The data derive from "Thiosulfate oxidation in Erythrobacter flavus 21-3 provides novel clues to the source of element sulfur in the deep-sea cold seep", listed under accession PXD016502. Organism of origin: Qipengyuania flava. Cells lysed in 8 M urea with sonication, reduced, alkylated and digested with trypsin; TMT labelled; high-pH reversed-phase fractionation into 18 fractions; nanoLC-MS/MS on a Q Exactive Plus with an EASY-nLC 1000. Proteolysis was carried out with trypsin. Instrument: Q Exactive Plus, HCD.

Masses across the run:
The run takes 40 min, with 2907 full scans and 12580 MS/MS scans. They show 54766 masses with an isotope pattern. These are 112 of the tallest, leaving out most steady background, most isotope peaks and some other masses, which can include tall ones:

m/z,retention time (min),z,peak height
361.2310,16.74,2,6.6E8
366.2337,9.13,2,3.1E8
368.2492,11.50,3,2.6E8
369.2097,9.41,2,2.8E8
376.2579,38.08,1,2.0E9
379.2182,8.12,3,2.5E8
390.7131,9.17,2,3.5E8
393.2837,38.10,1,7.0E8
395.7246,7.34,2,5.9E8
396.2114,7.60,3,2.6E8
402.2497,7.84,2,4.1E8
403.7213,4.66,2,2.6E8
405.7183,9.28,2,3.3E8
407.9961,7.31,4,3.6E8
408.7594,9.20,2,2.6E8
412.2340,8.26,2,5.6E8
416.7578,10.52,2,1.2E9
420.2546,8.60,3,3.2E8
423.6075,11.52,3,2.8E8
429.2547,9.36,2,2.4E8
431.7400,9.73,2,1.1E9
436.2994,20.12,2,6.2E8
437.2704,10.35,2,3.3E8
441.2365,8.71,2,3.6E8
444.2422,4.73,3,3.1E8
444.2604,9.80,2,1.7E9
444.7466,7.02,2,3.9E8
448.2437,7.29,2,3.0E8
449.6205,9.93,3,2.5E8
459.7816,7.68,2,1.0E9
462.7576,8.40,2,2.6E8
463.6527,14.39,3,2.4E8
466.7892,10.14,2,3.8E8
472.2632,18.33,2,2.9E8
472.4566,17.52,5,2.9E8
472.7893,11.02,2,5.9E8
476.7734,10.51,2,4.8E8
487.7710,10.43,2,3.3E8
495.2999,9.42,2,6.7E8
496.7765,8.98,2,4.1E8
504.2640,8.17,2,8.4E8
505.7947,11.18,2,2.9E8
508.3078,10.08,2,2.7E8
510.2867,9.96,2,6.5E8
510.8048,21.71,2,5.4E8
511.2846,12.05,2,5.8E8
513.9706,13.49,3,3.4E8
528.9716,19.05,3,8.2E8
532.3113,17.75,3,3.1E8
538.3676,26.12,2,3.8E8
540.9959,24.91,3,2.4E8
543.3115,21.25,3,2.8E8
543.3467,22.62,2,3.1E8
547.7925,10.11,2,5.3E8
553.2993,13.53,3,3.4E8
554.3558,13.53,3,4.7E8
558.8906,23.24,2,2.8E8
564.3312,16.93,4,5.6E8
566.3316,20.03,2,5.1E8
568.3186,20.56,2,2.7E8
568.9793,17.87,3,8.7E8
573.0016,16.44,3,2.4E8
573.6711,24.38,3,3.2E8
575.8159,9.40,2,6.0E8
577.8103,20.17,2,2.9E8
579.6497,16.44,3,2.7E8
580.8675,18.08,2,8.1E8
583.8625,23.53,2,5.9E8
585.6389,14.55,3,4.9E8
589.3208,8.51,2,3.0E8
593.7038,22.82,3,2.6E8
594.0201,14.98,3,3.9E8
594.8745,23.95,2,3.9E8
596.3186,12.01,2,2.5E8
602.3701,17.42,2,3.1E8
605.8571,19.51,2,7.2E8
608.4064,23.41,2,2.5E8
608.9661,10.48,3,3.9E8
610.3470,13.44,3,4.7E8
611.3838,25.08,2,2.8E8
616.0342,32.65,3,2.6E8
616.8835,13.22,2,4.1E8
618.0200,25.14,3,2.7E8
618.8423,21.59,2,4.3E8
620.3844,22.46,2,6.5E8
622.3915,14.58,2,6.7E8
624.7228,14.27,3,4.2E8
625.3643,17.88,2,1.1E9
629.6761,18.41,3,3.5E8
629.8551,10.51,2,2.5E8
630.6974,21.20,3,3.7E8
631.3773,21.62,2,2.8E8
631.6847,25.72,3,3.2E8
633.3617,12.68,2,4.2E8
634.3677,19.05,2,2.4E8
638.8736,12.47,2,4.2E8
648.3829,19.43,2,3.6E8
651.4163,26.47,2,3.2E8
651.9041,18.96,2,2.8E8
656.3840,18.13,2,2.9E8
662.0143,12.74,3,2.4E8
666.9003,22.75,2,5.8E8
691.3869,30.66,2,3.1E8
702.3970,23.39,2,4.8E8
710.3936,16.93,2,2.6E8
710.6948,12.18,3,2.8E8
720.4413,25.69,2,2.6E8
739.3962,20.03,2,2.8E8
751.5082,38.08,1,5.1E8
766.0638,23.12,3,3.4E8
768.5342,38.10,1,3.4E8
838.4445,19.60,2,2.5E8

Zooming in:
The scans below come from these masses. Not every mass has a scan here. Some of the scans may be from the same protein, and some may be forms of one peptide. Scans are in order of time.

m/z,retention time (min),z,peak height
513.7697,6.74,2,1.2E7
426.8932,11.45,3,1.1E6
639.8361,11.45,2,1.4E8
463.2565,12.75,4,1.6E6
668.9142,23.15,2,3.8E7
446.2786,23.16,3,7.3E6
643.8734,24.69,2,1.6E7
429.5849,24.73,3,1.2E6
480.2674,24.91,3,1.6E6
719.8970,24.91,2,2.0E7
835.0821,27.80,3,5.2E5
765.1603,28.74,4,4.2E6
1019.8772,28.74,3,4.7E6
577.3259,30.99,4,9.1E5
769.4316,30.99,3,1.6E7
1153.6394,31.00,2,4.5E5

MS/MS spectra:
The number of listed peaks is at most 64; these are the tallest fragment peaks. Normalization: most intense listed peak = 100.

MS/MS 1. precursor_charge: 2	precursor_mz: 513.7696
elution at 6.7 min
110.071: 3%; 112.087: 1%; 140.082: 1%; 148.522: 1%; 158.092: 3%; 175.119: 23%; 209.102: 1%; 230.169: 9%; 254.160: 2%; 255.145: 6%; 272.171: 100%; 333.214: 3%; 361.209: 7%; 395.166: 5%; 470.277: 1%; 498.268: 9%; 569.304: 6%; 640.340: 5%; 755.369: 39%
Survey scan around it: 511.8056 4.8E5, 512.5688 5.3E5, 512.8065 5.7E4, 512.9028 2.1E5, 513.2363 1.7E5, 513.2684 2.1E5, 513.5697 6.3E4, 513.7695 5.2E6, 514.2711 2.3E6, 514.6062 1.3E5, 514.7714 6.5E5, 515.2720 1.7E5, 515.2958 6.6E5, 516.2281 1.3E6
Ions assigned:
175.119: y1
272.171: y2
361.209: b1
498.268: b2
569.304: b3
640.340: b4
755.369: b5
158.092: y1-NH3
254.160: y2-H2O
255.145: y2-NH3
333.214: a1
470.277: a2
209.102: int(HA)
395.166: int(HAAD)
110.071: H immonium
112.087: R-NH3 immonium
230.169: cleaved tag
Putative peptide: [TMT6plex]-MHAADPR (prob. 99%)
Source protein: Aromatic amino acid aminotransferase (EKJ_25750, A0A3T1CLK8, Qipengyuania flava)

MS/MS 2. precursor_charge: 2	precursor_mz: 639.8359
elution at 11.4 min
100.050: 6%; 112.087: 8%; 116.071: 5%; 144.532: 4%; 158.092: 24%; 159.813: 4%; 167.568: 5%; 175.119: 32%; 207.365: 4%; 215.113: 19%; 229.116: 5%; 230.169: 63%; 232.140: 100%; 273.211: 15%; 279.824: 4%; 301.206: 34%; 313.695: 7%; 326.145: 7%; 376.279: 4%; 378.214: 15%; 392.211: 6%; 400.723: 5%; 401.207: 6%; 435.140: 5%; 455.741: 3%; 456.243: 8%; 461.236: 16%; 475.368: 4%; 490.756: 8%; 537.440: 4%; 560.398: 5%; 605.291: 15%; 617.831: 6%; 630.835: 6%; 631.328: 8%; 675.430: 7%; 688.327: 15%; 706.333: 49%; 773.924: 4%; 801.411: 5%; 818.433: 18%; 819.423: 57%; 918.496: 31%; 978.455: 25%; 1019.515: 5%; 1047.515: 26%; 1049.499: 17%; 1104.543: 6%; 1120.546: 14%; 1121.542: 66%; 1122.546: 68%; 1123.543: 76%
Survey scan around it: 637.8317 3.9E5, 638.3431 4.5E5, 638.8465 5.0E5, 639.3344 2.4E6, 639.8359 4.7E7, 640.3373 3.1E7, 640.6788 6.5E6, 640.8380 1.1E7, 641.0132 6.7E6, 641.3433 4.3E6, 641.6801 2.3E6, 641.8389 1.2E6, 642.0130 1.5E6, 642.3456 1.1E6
Ions assigned:
175.119: y1
232.140: y2
818.433: y8
978.455: y9
301.206: b1
461.236: b2
605.291: b4
706.333: b5
819.423: b6
918.496: b7
1047.515: b8
1104.543: b9
158.092: y1-NH3
215.113: y2-NH3
400.723: y8-H2O++
401.207: y8-NH3++
688.327: b5-H2O
801.411: b6-H2O
273.211: a1
630.835: p-H2O++
631.328: p-NH3++
229.116: int(VE)
112.087: R-NH3 immonium
230.169: cleaved tag
Putative peptide: [TMT6plex]-AC[Carbamidomethyl]GSTLVEGR (prob. 99%)
Source protein: NADH-quinone oxidoreductase (EKJ_18150, A0A3T1CJC8, Qipengyuania flava)

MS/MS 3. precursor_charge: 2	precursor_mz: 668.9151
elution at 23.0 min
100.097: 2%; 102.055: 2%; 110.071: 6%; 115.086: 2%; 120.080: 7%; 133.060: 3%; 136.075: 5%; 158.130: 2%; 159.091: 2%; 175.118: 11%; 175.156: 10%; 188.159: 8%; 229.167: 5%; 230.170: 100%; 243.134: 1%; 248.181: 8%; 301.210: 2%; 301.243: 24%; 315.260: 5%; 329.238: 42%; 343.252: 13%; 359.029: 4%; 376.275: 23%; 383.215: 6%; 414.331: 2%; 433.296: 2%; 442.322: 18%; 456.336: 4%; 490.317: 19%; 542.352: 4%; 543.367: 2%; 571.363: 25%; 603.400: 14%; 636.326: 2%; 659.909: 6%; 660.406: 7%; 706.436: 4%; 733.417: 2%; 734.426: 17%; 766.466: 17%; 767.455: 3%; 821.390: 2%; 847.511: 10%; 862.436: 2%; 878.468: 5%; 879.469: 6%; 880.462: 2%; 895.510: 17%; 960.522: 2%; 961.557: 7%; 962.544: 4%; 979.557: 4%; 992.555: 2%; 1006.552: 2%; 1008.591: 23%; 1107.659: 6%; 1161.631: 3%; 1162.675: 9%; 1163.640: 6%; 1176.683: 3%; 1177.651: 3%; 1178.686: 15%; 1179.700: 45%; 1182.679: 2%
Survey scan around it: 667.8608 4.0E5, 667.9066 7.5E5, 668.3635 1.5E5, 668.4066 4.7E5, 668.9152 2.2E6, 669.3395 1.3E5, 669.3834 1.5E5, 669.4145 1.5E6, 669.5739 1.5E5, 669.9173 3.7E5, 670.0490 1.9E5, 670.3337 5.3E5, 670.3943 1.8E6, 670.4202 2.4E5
Ions assigned:
376.275: y1
490.317: y2
603.400: y3
766.466: y4
895.510: y5
1008.591: y6
329.238: b1
442.322: b2
571.363: b3
734.426: b4
847.511: b5
961.557: b6
301.243: a1
414.331: a2
543.367: a3
706.436: a4
659.909: p-H2O++
660.406: p-NH3++
243.134: int(IE)
102.055: E immonium
136.075: Y immonium
230.170: cleaved tag
Putative peptide: [TMT6plex]-VIEYLNK[TMT6plex] (prob. 99%)
Source protein: Bacterioferritin (bfr, A0A222EXV5, Qipengyuania flava)

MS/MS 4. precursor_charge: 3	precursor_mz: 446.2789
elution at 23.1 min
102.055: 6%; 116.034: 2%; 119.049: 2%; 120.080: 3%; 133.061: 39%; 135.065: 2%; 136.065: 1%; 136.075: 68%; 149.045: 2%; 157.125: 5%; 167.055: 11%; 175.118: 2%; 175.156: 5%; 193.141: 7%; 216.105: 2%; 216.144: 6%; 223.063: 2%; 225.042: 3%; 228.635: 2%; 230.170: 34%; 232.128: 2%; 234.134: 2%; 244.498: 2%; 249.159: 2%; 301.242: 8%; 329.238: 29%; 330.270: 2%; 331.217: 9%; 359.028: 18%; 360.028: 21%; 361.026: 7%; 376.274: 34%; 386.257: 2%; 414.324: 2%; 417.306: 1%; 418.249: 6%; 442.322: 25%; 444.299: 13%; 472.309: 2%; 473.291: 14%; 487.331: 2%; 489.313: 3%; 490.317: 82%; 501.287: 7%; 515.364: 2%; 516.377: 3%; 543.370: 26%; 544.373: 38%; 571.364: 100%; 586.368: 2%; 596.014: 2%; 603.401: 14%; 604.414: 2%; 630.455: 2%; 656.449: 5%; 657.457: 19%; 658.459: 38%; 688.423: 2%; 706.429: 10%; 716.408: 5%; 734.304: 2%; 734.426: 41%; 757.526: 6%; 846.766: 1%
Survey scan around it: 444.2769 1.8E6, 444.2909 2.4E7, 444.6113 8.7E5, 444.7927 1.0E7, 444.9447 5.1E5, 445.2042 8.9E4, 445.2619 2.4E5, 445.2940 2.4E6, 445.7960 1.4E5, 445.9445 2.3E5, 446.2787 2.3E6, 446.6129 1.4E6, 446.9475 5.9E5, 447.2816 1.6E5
The same neutral mass as scan 3, in a different charge state and at about the same time. The peaks in common include that scan's b1, b2, b3, b4, y1, y2 and y3.
Ions assigned:
376.274: y1
490.317: y2
603.401: y3
329.238: b1
442.322: b2
571.364: b3
734.426: b4
472.309: y2-H2O
473.291: y2-NH3
586.368: y3-NH3
301.242: a1
414.324: a2
543.370: a3
706.429: a4
102.055: E immonium
136.075: Y immonium
230.170: cleaved tag
Putative peptide: [TMT6plex]-VIEYLNK[TMT6plex] (prob. 99%)
Source protein: Bacterioferritin (bfr, A0A222EXV5, Qipengyuania flava)

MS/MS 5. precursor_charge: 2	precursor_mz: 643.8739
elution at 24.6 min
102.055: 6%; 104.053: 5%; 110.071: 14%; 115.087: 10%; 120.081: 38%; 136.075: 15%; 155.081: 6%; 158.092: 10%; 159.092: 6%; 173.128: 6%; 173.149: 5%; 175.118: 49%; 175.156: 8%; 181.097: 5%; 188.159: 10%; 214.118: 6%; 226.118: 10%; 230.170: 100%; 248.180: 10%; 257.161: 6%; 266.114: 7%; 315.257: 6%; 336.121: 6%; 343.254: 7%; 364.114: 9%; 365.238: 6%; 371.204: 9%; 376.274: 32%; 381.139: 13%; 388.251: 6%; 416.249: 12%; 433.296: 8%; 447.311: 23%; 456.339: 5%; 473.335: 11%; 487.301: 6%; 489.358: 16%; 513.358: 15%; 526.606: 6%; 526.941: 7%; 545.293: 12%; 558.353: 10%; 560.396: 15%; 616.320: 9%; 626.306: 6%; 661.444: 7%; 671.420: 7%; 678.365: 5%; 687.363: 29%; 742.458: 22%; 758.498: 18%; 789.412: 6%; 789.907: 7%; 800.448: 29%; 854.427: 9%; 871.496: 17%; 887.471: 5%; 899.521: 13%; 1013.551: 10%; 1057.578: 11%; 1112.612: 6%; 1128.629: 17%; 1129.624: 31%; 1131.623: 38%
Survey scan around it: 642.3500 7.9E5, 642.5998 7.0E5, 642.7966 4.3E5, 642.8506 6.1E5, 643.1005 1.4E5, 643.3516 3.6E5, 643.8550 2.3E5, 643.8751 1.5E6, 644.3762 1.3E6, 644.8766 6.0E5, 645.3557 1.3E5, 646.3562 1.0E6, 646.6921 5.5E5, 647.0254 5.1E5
Ions assigned:
175.118: y1
487.301: y4
671.420: y6
742.458: y7
871.496: y8
416.249: b1
545.293: b2
616.320: b3
687.363: b4
800.448: b5
899.521: b6
1013.551: b7
1112.612: b8
158.092: y1-NH3
257.161: y2-NH3
371.204: y3-NH3
388.251: a1
102.055: E immonium
159.092: W immonium
230.170: cleaved tag
Putative peptide: [TMT6plex]-WEAALVNVR (prob. 99%)
Source protein: NADH-quinone oxidoreductase (EKJ_18150, A0A3T1CJC8, Qipengyuania flava)

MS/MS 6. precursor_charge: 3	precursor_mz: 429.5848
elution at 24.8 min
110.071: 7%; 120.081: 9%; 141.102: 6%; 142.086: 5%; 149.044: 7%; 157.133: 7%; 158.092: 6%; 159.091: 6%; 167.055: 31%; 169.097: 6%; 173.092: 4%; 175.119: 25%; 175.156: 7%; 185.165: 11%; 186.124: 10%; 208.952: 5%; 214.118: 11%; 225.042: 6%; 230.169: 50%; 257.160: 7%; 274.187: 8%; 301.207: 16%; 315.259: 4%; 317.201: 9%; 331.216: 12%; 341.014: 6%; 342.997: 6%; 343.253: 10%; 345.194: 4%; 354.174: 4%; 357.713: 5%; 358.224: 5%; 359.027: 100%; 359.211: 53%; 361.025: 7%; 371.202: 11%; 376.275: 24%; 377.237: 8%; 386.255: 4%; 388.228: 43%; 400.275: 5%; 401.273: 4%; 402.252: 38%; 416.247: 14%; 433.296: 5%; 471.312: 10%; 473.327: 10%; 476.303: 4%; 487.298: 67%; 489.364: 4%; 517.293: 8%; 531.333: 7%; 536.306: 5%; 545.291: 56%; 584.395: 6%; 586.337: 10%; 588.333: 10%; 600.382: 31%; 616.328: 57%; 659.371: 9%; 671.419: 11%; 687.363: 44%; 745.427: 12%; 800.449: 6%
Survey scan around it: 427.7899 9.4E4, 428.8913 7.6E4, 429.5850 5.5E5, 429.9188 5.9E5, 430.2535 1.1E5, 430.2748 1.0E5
Same neutral mass as scan 5, at another charge and at about the same time. Shared peaks include scan 5's b1, b2, b3, b4, b5, y1, y4 and y6.
Ions assigned:
175.119: y1
274.187: y2
388.228: y3
487.298: y4
600.382: y5
671.419: y6
416.247: b1
545.291: b2
616.328: b3
687.363: b4
800.449: b5
158.092: y1-NH3
257.160: y2-NH3
371.202: y3-NH3
517.293: a2
588.333: a3
659.371: a4
186.124: int(VN-CO)
214.118: int(VN)
159.091: W immonium
230.169: cleaved tag
Putative peptide: [TMT6plex]-WEAALVNVR (prob. 99%)
Source protein: NADH-quinone oxidoreductase (EKJ_18150, A0A3T1CJC8, Qipengyuania flava)

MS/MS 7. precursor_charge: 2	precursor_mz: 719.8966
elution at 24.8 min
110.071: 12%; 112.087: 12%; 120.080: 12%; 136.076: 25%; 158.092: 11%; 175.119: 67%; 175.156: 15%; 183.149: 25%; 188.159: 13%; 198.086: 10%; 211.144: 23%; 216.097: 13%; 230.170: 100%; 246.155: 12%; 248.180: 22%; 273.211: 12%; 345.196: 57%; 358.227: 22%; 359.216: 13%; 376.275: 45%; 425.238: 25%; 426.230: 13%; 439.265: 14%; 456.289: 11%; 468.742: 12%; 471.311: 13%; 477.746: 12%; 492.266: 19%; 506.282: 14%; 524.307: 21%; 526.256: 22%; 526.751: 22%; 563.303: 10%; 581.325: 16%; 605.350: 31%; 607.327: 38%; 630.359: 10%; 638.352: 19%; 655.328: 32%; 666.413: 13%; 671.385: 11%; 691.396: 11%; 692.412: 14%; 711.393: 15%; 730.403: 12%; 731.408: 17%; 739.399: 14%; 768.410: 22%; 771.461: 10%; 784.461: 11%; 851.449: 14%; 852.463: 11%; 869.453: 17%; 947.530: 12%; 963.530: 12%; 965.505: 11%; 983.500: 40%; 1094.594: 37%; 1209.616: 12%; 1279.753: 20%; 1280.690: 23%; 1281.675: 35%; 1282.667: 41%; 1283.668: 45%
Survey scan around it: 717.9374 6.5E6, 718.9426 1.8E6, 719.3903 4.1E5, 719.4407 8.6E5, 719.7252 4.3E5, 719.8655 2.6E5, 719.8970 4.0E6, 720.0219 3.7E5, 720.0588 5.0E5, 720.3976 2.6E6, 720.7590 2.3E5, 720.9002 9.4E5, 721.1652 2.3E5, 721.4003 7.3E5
Ions assigned:
175.119: y1
246.155: y2
456.289: y4
671.385: y6
784.461: y7
947.530: y8
1094.594: y9
345.196: b1
492.266: b2
655.328: b3
768.410: b4
869.453: b5
983.500: b6
158.092: y1-NH3
439.265: y4-NH3
851.449: b5-H2O
426.230: int(LTNP)
112.087: R-NH3 immonium
120.080: F immonium
136.076: Y immonium
230.170: cleaved tag
Putative peptide: [TMT6plex]-DFYLTNPIAR (prob. 99%)
Source protein: NADH-quinone oxidoreductase (EKJ_18150, A0A3T1CJC8, Qipengyuania flava)

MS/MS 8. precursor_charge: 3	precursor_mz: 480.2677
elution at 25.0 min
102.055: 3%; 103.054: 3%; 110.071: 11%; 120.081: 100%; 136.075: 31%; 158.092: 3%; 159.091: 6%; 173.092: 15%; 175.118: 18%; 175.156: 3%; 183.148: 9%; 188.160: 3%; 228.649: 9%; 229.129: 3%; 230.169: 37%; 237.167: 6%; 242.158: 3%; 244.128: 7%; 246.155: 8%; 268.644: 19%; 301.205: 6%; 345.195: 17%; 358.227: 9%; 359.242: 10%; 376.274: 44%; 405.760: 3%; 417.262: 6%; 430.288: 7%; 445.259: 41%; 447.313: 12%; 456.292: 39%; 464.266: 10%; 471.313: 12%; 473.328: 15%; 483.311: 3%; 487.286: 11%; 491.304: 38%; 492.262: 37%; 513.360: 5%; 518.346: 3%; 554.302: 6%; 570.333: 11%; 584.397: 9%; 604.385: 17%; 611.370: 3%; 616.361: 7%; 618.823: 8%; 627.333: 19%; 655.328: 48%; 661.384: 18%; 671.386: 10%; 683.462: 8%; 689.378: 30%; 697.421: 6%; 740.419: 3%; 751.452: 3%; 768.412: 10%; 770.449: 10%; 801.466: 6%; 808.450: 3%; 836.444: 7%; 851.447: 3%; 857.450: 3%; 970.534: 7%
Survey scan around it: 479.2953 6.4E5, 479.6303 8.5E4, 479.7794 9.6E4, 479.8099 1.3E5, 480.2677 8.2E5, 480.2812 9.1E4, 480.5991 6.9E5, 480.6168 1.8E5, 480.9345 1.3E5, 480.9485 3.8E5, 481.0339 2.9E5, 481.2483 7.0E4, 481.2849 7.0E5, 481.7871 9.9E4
Same neutral mass as scan 7, in a different charge state and at about the same time. Shared peaks include scan 7's b1, b2, b3, b4, y1, y2, y4 and y6.
Ions assigned:
175.118: y1
246.155: y2
359.242: y3
456.292: y4
228.649: y4++
570.333: y5
671.386: y6
345.195: b1
492.262: b2
655.328: b3
768.412: b4
158.092: y1-NH3
229.129: y2-NH3
851.447: b5-H2O
464.266: a2
627.333: a3
740.419: a4
120.081: F immonium
136.075: Y immonium
230.169: cleaved tag
Putative peptide: [TMT6plex]-DFYLTNPIAR (prob. 99%)
Source protein: NADH-quinone oxidoreductase (EKJ_18150, A0A3T1CJC8, Qipengyuania flava)

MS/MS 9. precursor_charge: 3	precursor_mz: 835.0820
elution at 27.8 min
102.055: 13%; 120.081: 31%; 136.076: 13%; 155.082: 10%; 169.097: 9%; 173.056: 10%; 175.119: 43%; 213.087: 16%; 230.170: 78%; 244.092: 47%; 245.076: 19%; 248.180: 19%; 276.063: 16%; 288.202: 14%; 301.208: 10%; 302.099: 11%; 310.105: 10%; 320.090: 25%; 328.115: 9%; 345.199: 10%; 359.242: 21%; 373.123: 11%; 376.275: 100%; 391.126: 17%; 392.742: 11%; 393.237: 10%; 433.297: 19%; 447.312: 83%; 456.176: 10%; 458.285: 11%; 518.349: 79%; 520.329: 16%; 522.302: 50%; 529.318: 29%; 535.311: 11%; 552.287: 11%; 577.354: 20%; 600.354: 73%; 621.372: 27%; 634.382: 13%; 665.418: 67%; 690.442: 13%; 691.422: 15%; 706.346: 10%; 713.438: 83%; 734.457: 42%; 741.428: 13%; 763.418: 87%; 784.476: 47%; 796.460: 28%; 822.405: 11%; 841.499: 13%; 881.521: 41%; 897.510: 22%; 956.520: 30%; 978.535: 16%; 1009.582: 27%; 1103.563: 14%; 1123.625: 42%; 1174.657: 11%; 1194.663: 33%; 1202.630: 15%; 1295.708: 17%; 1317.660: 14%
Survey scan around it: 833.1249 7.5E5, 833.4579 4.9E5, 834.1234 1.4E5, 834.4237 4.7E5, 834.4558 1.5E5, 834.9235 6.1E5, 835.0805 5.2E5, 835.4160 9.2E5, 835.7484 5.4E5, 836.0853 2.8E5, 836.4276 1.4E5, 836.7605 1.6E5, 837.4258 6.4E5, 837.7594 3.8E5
Ions assigned:
376.275: y1
447.312: y2
518.349: y3
665.418: y4
796.460: y5
897.510: y6
345.199: b1
458.285: b2
529.318: b3
600.354: b4
713.438: b5
784.476: b6
841.499: b7
956.520: b8
1103.563: b9
1202.630: b10
1317.660: b11
173.056: int(GD)
244.092: int(AGD)
276.063: int(DC[Carbamidomethyl])
320.090: int(GDM[Oxidation])
391.126: int(C[Carbamidomethyl]ET)
102.055: E immonium
120.081: F immonium
230.170: cleaved tag
Putative peptide: [TMT6plex]-DIAAIAGDM[Oxidation]VDC[Carbamidomethyl]ETMFAAK[TMT6plex] (prob. 99%)
Source protein: NADH-quinone oxidoreductase (EKJ_18150, A0A3T1CJC8, Qipengyuania flava)

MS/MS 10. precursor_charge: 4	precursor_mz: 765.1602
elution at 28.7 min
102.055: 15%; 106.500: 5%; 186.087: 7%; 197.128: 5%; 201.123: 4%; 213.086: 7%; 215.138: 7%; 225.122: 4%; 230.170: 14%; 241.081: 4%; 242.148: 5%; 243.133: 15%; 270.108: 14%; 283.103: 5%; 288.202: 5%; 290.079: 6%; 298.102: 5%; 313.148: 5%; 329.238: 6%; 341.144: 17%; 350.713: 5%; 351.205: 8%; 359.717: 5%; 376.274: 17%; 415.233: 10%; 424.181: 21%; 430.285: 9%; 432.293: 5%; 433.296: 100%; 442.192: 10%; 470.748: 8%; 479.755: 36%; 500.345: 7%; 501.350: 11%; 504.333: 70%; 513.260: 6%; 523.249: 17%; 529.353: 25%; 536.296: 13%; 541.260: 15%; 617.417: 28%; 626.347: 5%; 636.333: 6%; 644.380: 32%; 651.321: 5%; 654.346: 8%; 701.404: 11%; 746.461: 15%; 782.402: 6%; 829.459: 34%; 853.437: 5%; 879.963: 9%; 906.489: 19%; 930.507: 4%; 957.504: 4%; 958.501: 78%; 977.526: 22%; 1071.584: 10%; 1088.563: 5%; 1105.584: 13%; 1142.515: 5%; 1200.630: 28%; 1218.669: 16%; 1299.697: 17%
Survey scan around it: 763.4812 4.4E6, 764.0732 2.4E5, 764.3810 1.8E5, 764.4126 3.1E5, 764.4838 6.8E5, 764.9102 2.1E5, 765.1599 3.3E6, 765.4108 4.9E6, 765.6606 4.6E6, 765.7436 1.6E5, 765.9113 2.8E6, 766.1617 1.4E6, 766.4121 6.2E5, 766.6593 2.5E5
Ions assigned:
376.274: y1
433.296: y2
504.333: y3
617.417: y4
746.461: y5
906.489: y6
977.526: y7
1105.584: y8
1218.669: y9
879.963: y15++
329.238: b1
430.285: b2
529.353: b3
644.380: b4
701.404: b5
829.459: b6
958.501: b7
1071.584: b8
1200.630: b9
1299.697: b10
1088.563: y8-NH3
930.507: a7
186.087: int(GQ)
197.128: int(VP)
201.123: int(TV)
213.086: int(PD)
215.138: int(EI-CO)
225.122: int(EI-H2O)
242.148: int(LQ)
243.133: int(EI)
270.108: int(PDG)
290.079: int(C[Carbamidomethyl]E)
341.144: int(PDGA)
442.192: int(PDGAT)
541.260: int(PDGATV)
102.055: E immonium
230.170: cleaved tag
Putative peptide: [TMT6plex]-VTVDGQEIEVPDGATVLQAC[Carbamidomethyl]ELAGK[TMT6plex] (prob. 99%)
Source protein: NADH-quinone oxidoreductase (EKJ_18150, A0A3T1CJC8, Qipengyuania flava)

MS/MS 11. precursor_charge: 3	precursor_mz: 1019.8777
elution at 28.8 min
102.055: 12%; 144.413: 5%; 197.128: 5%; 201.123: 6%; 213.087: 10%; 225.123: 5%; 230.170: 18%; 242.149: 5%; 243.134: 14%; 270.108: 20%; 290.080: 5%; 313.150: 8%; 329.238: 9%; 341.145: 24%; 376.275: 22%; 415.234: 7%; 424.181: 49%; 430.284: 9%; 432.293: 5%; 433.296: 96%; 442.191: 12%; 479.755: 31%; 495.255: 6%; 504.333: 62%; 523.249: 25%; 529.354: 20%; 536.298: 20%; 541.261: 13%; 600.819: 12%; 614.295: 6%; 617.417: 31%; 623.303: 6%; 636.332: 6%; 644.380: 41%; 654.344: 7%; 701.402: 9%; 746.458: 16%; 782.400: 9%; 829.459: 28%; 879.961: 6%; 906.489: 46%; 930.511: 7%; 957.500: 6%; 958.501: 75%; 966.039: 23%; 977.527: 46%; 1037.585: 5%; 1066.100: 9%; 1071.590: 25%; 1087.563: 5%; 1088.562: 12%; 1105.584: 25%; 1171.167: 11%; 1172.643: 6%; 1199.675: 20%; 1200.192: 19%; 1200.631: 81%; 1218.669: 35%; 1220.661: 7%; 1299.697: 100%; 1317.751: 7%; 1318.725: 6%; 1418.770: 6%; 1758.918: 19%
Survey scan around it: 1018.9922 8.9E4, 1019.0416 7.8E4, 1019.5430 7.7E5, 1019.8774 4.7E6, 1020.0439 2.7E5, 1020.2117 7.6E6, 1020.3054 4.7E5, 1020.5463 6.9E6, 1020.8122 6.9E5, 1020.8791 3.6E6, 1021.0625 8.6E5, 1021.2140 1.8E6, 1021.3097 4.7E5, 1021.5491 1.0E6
Same neutral mass as scan 10, at another charge and at about the same time. Shared peaks include scan 10's y3, y4, y5, y6, y7, y8, y9 and y15++.
Ions assigned:
376.275: y1
433.296: y2
504.333: y3
617.417: y4
746.458: y5
906.489: y6
977.527: y7
1105.584: y8
1218.669: y9
1758.918: y15
879.961: y15++
329.238: b1
430.284: b2
529.354: b3
644.380: b4
701.402: b5
829.459: b6
958.501: b7
1071.590: b8
1200.631: b9
1299.697: b10
1088.562: y8-NH3
930.511: a7
197.128: int(VP)
201.123: int(TV)
213.087: int(PD)
225.123: int(EI-H2O)
242.149: int(LQ)
243.134: int(EI)
270.108: int(PDG)
290.080: int(C[Carbamidomethyl]E)
341.145: int(PDGA)
442.191: int(PDGAT)
541.261: int(PDGATV)
102.055: E immonium
230.170: cleaved tag
Putative peptide: [TMT6plex]-VTVDGQEIEVPDGATVLQAC[Carbamidomethyl]ELAGK[TMT6plex] (prob. 99%)
Source protein: NADH-quinone oxidoreductase (EKJ_18150, A0A3T1CJC8, Qipengyuania flava)

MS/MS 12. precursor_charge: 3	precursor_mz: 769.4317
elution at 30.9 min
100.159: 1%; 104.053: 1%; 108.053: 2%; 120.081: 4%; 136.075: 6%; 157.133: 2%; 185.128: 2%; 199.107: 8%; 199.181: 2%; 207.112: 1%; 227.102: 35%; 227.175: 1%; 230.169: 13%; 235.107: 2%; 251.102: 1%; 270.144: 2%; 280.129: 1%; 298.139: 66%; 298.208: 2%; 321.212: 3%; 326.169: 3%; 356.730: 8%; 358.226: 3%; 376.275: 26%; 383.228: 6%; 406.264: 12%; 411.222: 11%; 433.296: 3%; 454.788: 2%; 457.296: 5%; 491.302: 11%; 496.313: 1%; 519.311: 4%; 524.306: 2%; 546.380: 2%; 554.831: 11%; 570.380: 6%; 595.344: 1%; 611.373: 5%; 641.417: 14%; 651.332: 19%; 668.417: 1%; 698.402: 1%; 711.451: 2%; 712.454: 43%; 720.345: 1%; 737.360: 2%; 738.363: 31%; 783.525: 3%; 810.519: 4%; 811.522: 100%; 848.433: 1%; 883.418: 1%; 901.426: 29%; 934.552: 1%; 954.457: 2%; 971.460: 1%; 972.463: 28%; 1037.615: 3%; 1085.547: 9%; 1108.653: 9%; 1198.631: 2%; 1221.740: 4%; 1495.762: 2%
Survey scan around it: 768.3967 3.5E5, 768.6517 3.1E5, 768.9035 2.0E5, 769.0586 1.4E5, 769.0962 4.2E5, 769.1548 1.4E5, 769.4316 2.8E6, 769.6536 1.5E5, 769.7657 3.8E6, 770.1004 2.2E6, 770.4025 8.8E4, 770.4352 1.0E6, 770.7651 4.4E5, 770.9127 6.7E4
Ions assigned:
376.275: y1
491.302: y2
651.332: y3
326.169: y3++
738.363: y4
901.426: y5
972.463: y6
1085.547: y7
1198.631: y8
1495.762: y11
358.226: b1
457.296: b2
570.380: b3
641.417: b4
712.454: b5
811.522: b6
1037.615: b8
1108.653: b9
1221.740: b10
883.418: y5-H2O
954.457: y6-H2O
783.525: a6
157.133: int(LA-CO)
185.128: int(LA)
199.107: int(PE-CO)
199.181: int(LI-CO)
207.112: int(AY-CO)
227.102: int(PE)
227.175: int(LI)
235.107: int(AY)
251.102: int(YS)
280.129: int(PEA-H2O)
298.139: int(PEA)
411.222: int(PEAL)
524.306: int(PEALI)
595.344: int(PEALIA)
136.075: Y immonium
230.169: cleaved tag
Putative peptide: [TMT6plex]-QVLAAVPEALIAYSC[Carbamidomethyl]DK[TMT6plex] (prob. 99%)
Source protein: Aromatic amino acid aminotransferase (EKJ_25750, A0A3T1CLK8, Qipengyuania flava)

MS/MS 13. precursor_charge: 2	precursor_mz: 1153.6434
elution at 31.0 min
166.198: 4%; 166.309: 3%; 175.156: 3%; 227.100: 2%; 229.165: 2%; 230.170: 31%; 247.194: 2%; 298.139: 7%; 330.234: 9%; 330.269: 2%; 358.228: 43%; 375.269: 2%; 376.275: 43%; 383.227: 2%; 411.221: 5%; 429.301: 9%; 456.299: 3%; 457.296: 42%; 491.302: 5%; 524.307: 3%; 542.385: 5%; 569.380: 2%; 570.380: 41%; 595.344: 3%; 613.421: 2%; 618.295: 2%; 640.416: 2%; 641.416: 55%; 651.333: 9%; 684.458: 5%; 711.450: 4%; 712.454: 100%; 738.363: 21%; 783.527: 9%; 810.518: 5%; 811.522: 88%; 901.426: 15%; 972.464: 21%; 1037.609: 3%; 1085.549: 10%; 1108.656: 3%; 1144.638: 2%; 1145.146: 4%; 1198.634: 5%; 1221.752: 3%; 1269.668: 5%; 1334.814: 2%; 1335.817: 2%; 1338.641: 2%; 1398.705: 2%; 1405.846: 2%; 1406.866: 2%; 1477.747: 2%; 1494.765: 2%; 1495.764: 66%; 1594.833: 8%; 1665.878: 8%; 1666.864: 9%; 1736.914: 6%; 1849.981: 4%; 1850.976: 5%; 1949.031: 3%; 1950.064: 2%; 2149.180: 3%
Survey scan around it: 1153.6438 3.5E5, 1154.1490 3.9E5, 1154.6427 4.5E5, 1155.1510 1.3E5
The same neutral mass as scan 12, in a different charge state and at about the same time. The peaks in common include that scan's y2, y3, y4, y5, y6, y7, y8 and y11.
Ions assigned:
376.275: y1
491.302: y2
651.333: y3
738.363: y4
901.426: y5
972.464: y6
1085.549: y7
1198.634: y8
1269.668: y9
1398.705: y10
1495.764: y11
1594.833: y12
1665.878: y13
1736.914: y14
1849.981: y15
358.228: b1
457.296: b2
570.380: b3
641.416: b4
712.454: b5
811.522: b6
1037.609: b8
1108.656: b9
1334.814: b11
1405.846: b12
1477.747: y11-H2O
330.234: a1
429.301: a2
542.385: a3
613.421: a4
684.458: a5
783.527: a6
1144.638: p-H2O++
227.100: int(PE)
298.139: int(PEA)
411.221: int(PEAL)
524.307: int(PEALI)
595.344: int(PEALIA)
230.170: cleaved tag
1145.146: p-H2O++ isotope
1335.817: b11 isotope
1850.976: y15 isotope
Putative peptide: [TMT6plex]-QVLAAVPEALIAYSC[Carbamidomethyl]DK[TMT6plex] (prob. 99%)
Source protein: Aromatic amino acid aminotransferase (EKJ_25750, A0A3T1CLK8, Qipengyuania flava)

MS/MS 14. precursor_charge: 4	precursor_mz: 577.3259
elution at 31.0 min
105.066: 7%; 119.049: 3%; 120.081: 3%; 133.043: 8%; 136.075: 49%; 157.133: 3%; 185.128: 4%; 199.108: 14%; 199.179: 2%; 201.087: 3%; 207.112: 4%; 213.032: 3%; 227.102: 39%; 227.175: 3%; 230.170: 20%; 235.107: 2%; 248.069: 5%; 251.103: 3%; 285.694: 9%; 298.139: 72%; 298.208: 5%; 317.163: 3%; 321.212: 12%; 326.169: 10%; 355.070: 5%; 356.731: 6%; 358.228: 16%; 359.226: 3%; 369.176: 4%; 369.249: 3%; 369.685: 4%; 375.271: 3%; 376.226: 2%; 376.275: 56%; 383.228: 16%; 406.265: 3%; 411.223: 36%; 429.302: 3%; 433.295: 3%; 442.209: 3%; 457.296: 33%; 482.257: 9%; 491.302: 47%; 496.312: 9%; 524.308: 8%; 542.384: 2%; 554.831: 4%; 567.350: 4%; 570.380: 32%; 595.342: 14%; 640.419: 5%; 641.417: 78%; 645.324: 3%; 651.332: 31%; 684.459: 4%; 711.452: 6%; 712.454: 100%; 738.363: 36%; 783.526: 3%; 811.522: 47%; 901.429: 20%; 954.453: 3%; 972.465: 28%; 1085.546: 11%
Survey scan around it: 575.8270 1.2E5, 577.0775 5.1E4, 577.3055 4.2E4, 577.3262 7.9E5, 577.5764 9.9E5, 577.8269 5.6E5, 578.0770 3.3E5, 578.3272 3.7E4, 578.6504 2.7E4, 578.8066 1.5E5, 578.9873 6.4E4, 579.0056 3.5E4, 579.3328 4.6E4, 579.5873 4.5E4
The same neutral mass as scan 12, at another charge and at about the same time. Recurring here: that scan's y1, y2, y3, y3++, y4, y5, y6 and y7.
Ions assigned:
376.275: y1
491.302: y2
651.332: y3
326.169: y3++
738.363: y4
369.685: y4++
901.429: y5
972.465: y6
1085.546: y7
358.228: b1
457.296: b2
570.380: b3
641.417: b4
712.454: b5
811.522: b6
317.163: y3-H2O++
442.209: y5-H2O++
954.453: y6-H2O
429.302: a2
542.384: a3
684.459: a5
783.526: a6
157.133: int(LA-CO)
185.128: int(LA)
199.108: int(PE-CO)
199.179: int(LI-CO)
201.087: int(EA)
207.112: int(AY-CO)
227.102: int(PE)
227.175: int(LI)
235.107: int(AY)
248.069: int(SC[Carbamidomethyl])
251.103: int(YS)
298.139: int(PEA)
369.249: int(ALIA)
411.223: int(PEAL)
524.308: int(PEALI)
595.342: int(PEALIA)
133.043: C(cam) immonium
136.075: Y immonium
230.170: cleaved tag
Putative peptide: [TMT6plex]-QVLAAVPEALIAYSC[Carbamidomethyl]DK[TMT6plex] (prob. 99%)
Source protein: Aromatic amino acid aminotransferase (EKJ_25750, A0A3T1CLK8, Qipengyuania flava)

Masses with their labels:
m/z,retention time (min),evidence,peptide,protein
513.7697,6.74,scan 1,[TMT6plex]-MHAADPR,Aromatic amino acid aminotransferase (A0A3T1CLK8)
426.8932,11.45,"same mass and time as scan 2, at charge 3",[TMT6plex]-AC[Carbamidomethyl]GSTLVEGR,NADH-quinone oxidoreductase (A0A3T1CJC8)
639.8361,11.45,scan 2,[TMT6plex]-AC[Carbamidomethyl]GSTLVEGR,NADH-quinone oxidoreductase (A0A3T1CJC8)
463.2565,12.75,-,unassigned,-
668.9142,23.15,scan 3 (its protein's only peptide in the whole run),[TMT6plex]-VIEYLNK[TMT6plex],bfr (rests on one peptide)
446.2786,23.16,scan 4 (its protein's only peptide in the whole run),[TMT6plex]-VIEYLNK[TMT6plex],bfr (rests on one peptide)
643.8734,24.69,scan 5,[TMT6plex]-WEAALVNVR,NADH-quinone oxidoreductase (A0A3T1CJC8)
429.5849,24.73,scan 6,[TMT6plex]-WEAALVNVR,NADH-quinone oxidoreductase (A0A3T1CJC8)
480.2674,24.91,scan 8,[TMT6plex]-DFYLTNPIAR,NADH-quinone oxidoreductase (A0A3T1CJC8)
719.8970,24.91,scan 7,[TMT6plex]-DFYLTNPIAR,NADH-quinone oxidoreductase (A0A3T1CJC8)
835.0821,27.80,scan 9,[TMT6plex]-DIAAIAGDM[Oxidation]VDC[Carbamidomethyl]ETMFAAK[TMT6plex],NADH-quinone oxidoreductase (A0A3T1CJC8)
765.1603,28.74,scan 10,[TMT6plex]-VTVDGQEIEVPDGATVLQAC[Carbamidomethyl]ELAGK[TMT6plex],NADH-quinone oxidoreductase (A0A3T1CJC8)
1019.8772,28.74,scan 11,[TMT6plex]-VTVDGQEIEVPDGATVLQAC[Carbamidomethyl]ELAGK[TMT6plex],NADH-quinone oxidoreductase (A0A3T1CJC8)
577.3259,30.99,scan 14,[TMT6plex]-QVLAAVPEALIAYSC[Carbamidomethyl]DK[TMT6plex],Aromatic amino acid aminotransferase (A0A3T1CLK8)
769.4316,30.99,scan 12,[TMT6plex]-QVLAAVPEALIAYSC[Carbamidomethyl]DK[TMT6plex],Aromatic amino acid aminotransferase (A0A3T1CLK8)
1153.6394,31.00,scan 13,[TMT6plex]-QVLAAVPEALIAYSC[Carbamidomethyl]DK[TMT6plex],Aromatic amino acid aminotransferase (A0A3T1CLK8)

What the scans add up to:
- Scans 1, 12, 13 and 14: 2 peptides of Aromatic amino acid aminotransferase (EKJ_25750, A0A3T1CLK8, Qipengyuania flava). These scans cover residues 19-25 and 226-242 of its 393 residues.
- Scans 2, 5, 6, 7, 8, 9, 10 and 11: 5 peptides of NADH-quinone oxidoreductase (EKJ_18150, A0A3T1CJC8, Qipengyuania flava). These scans cover residues 4-28, 304-322, 327-336, 374-382 and 637-646 of its 669 residues.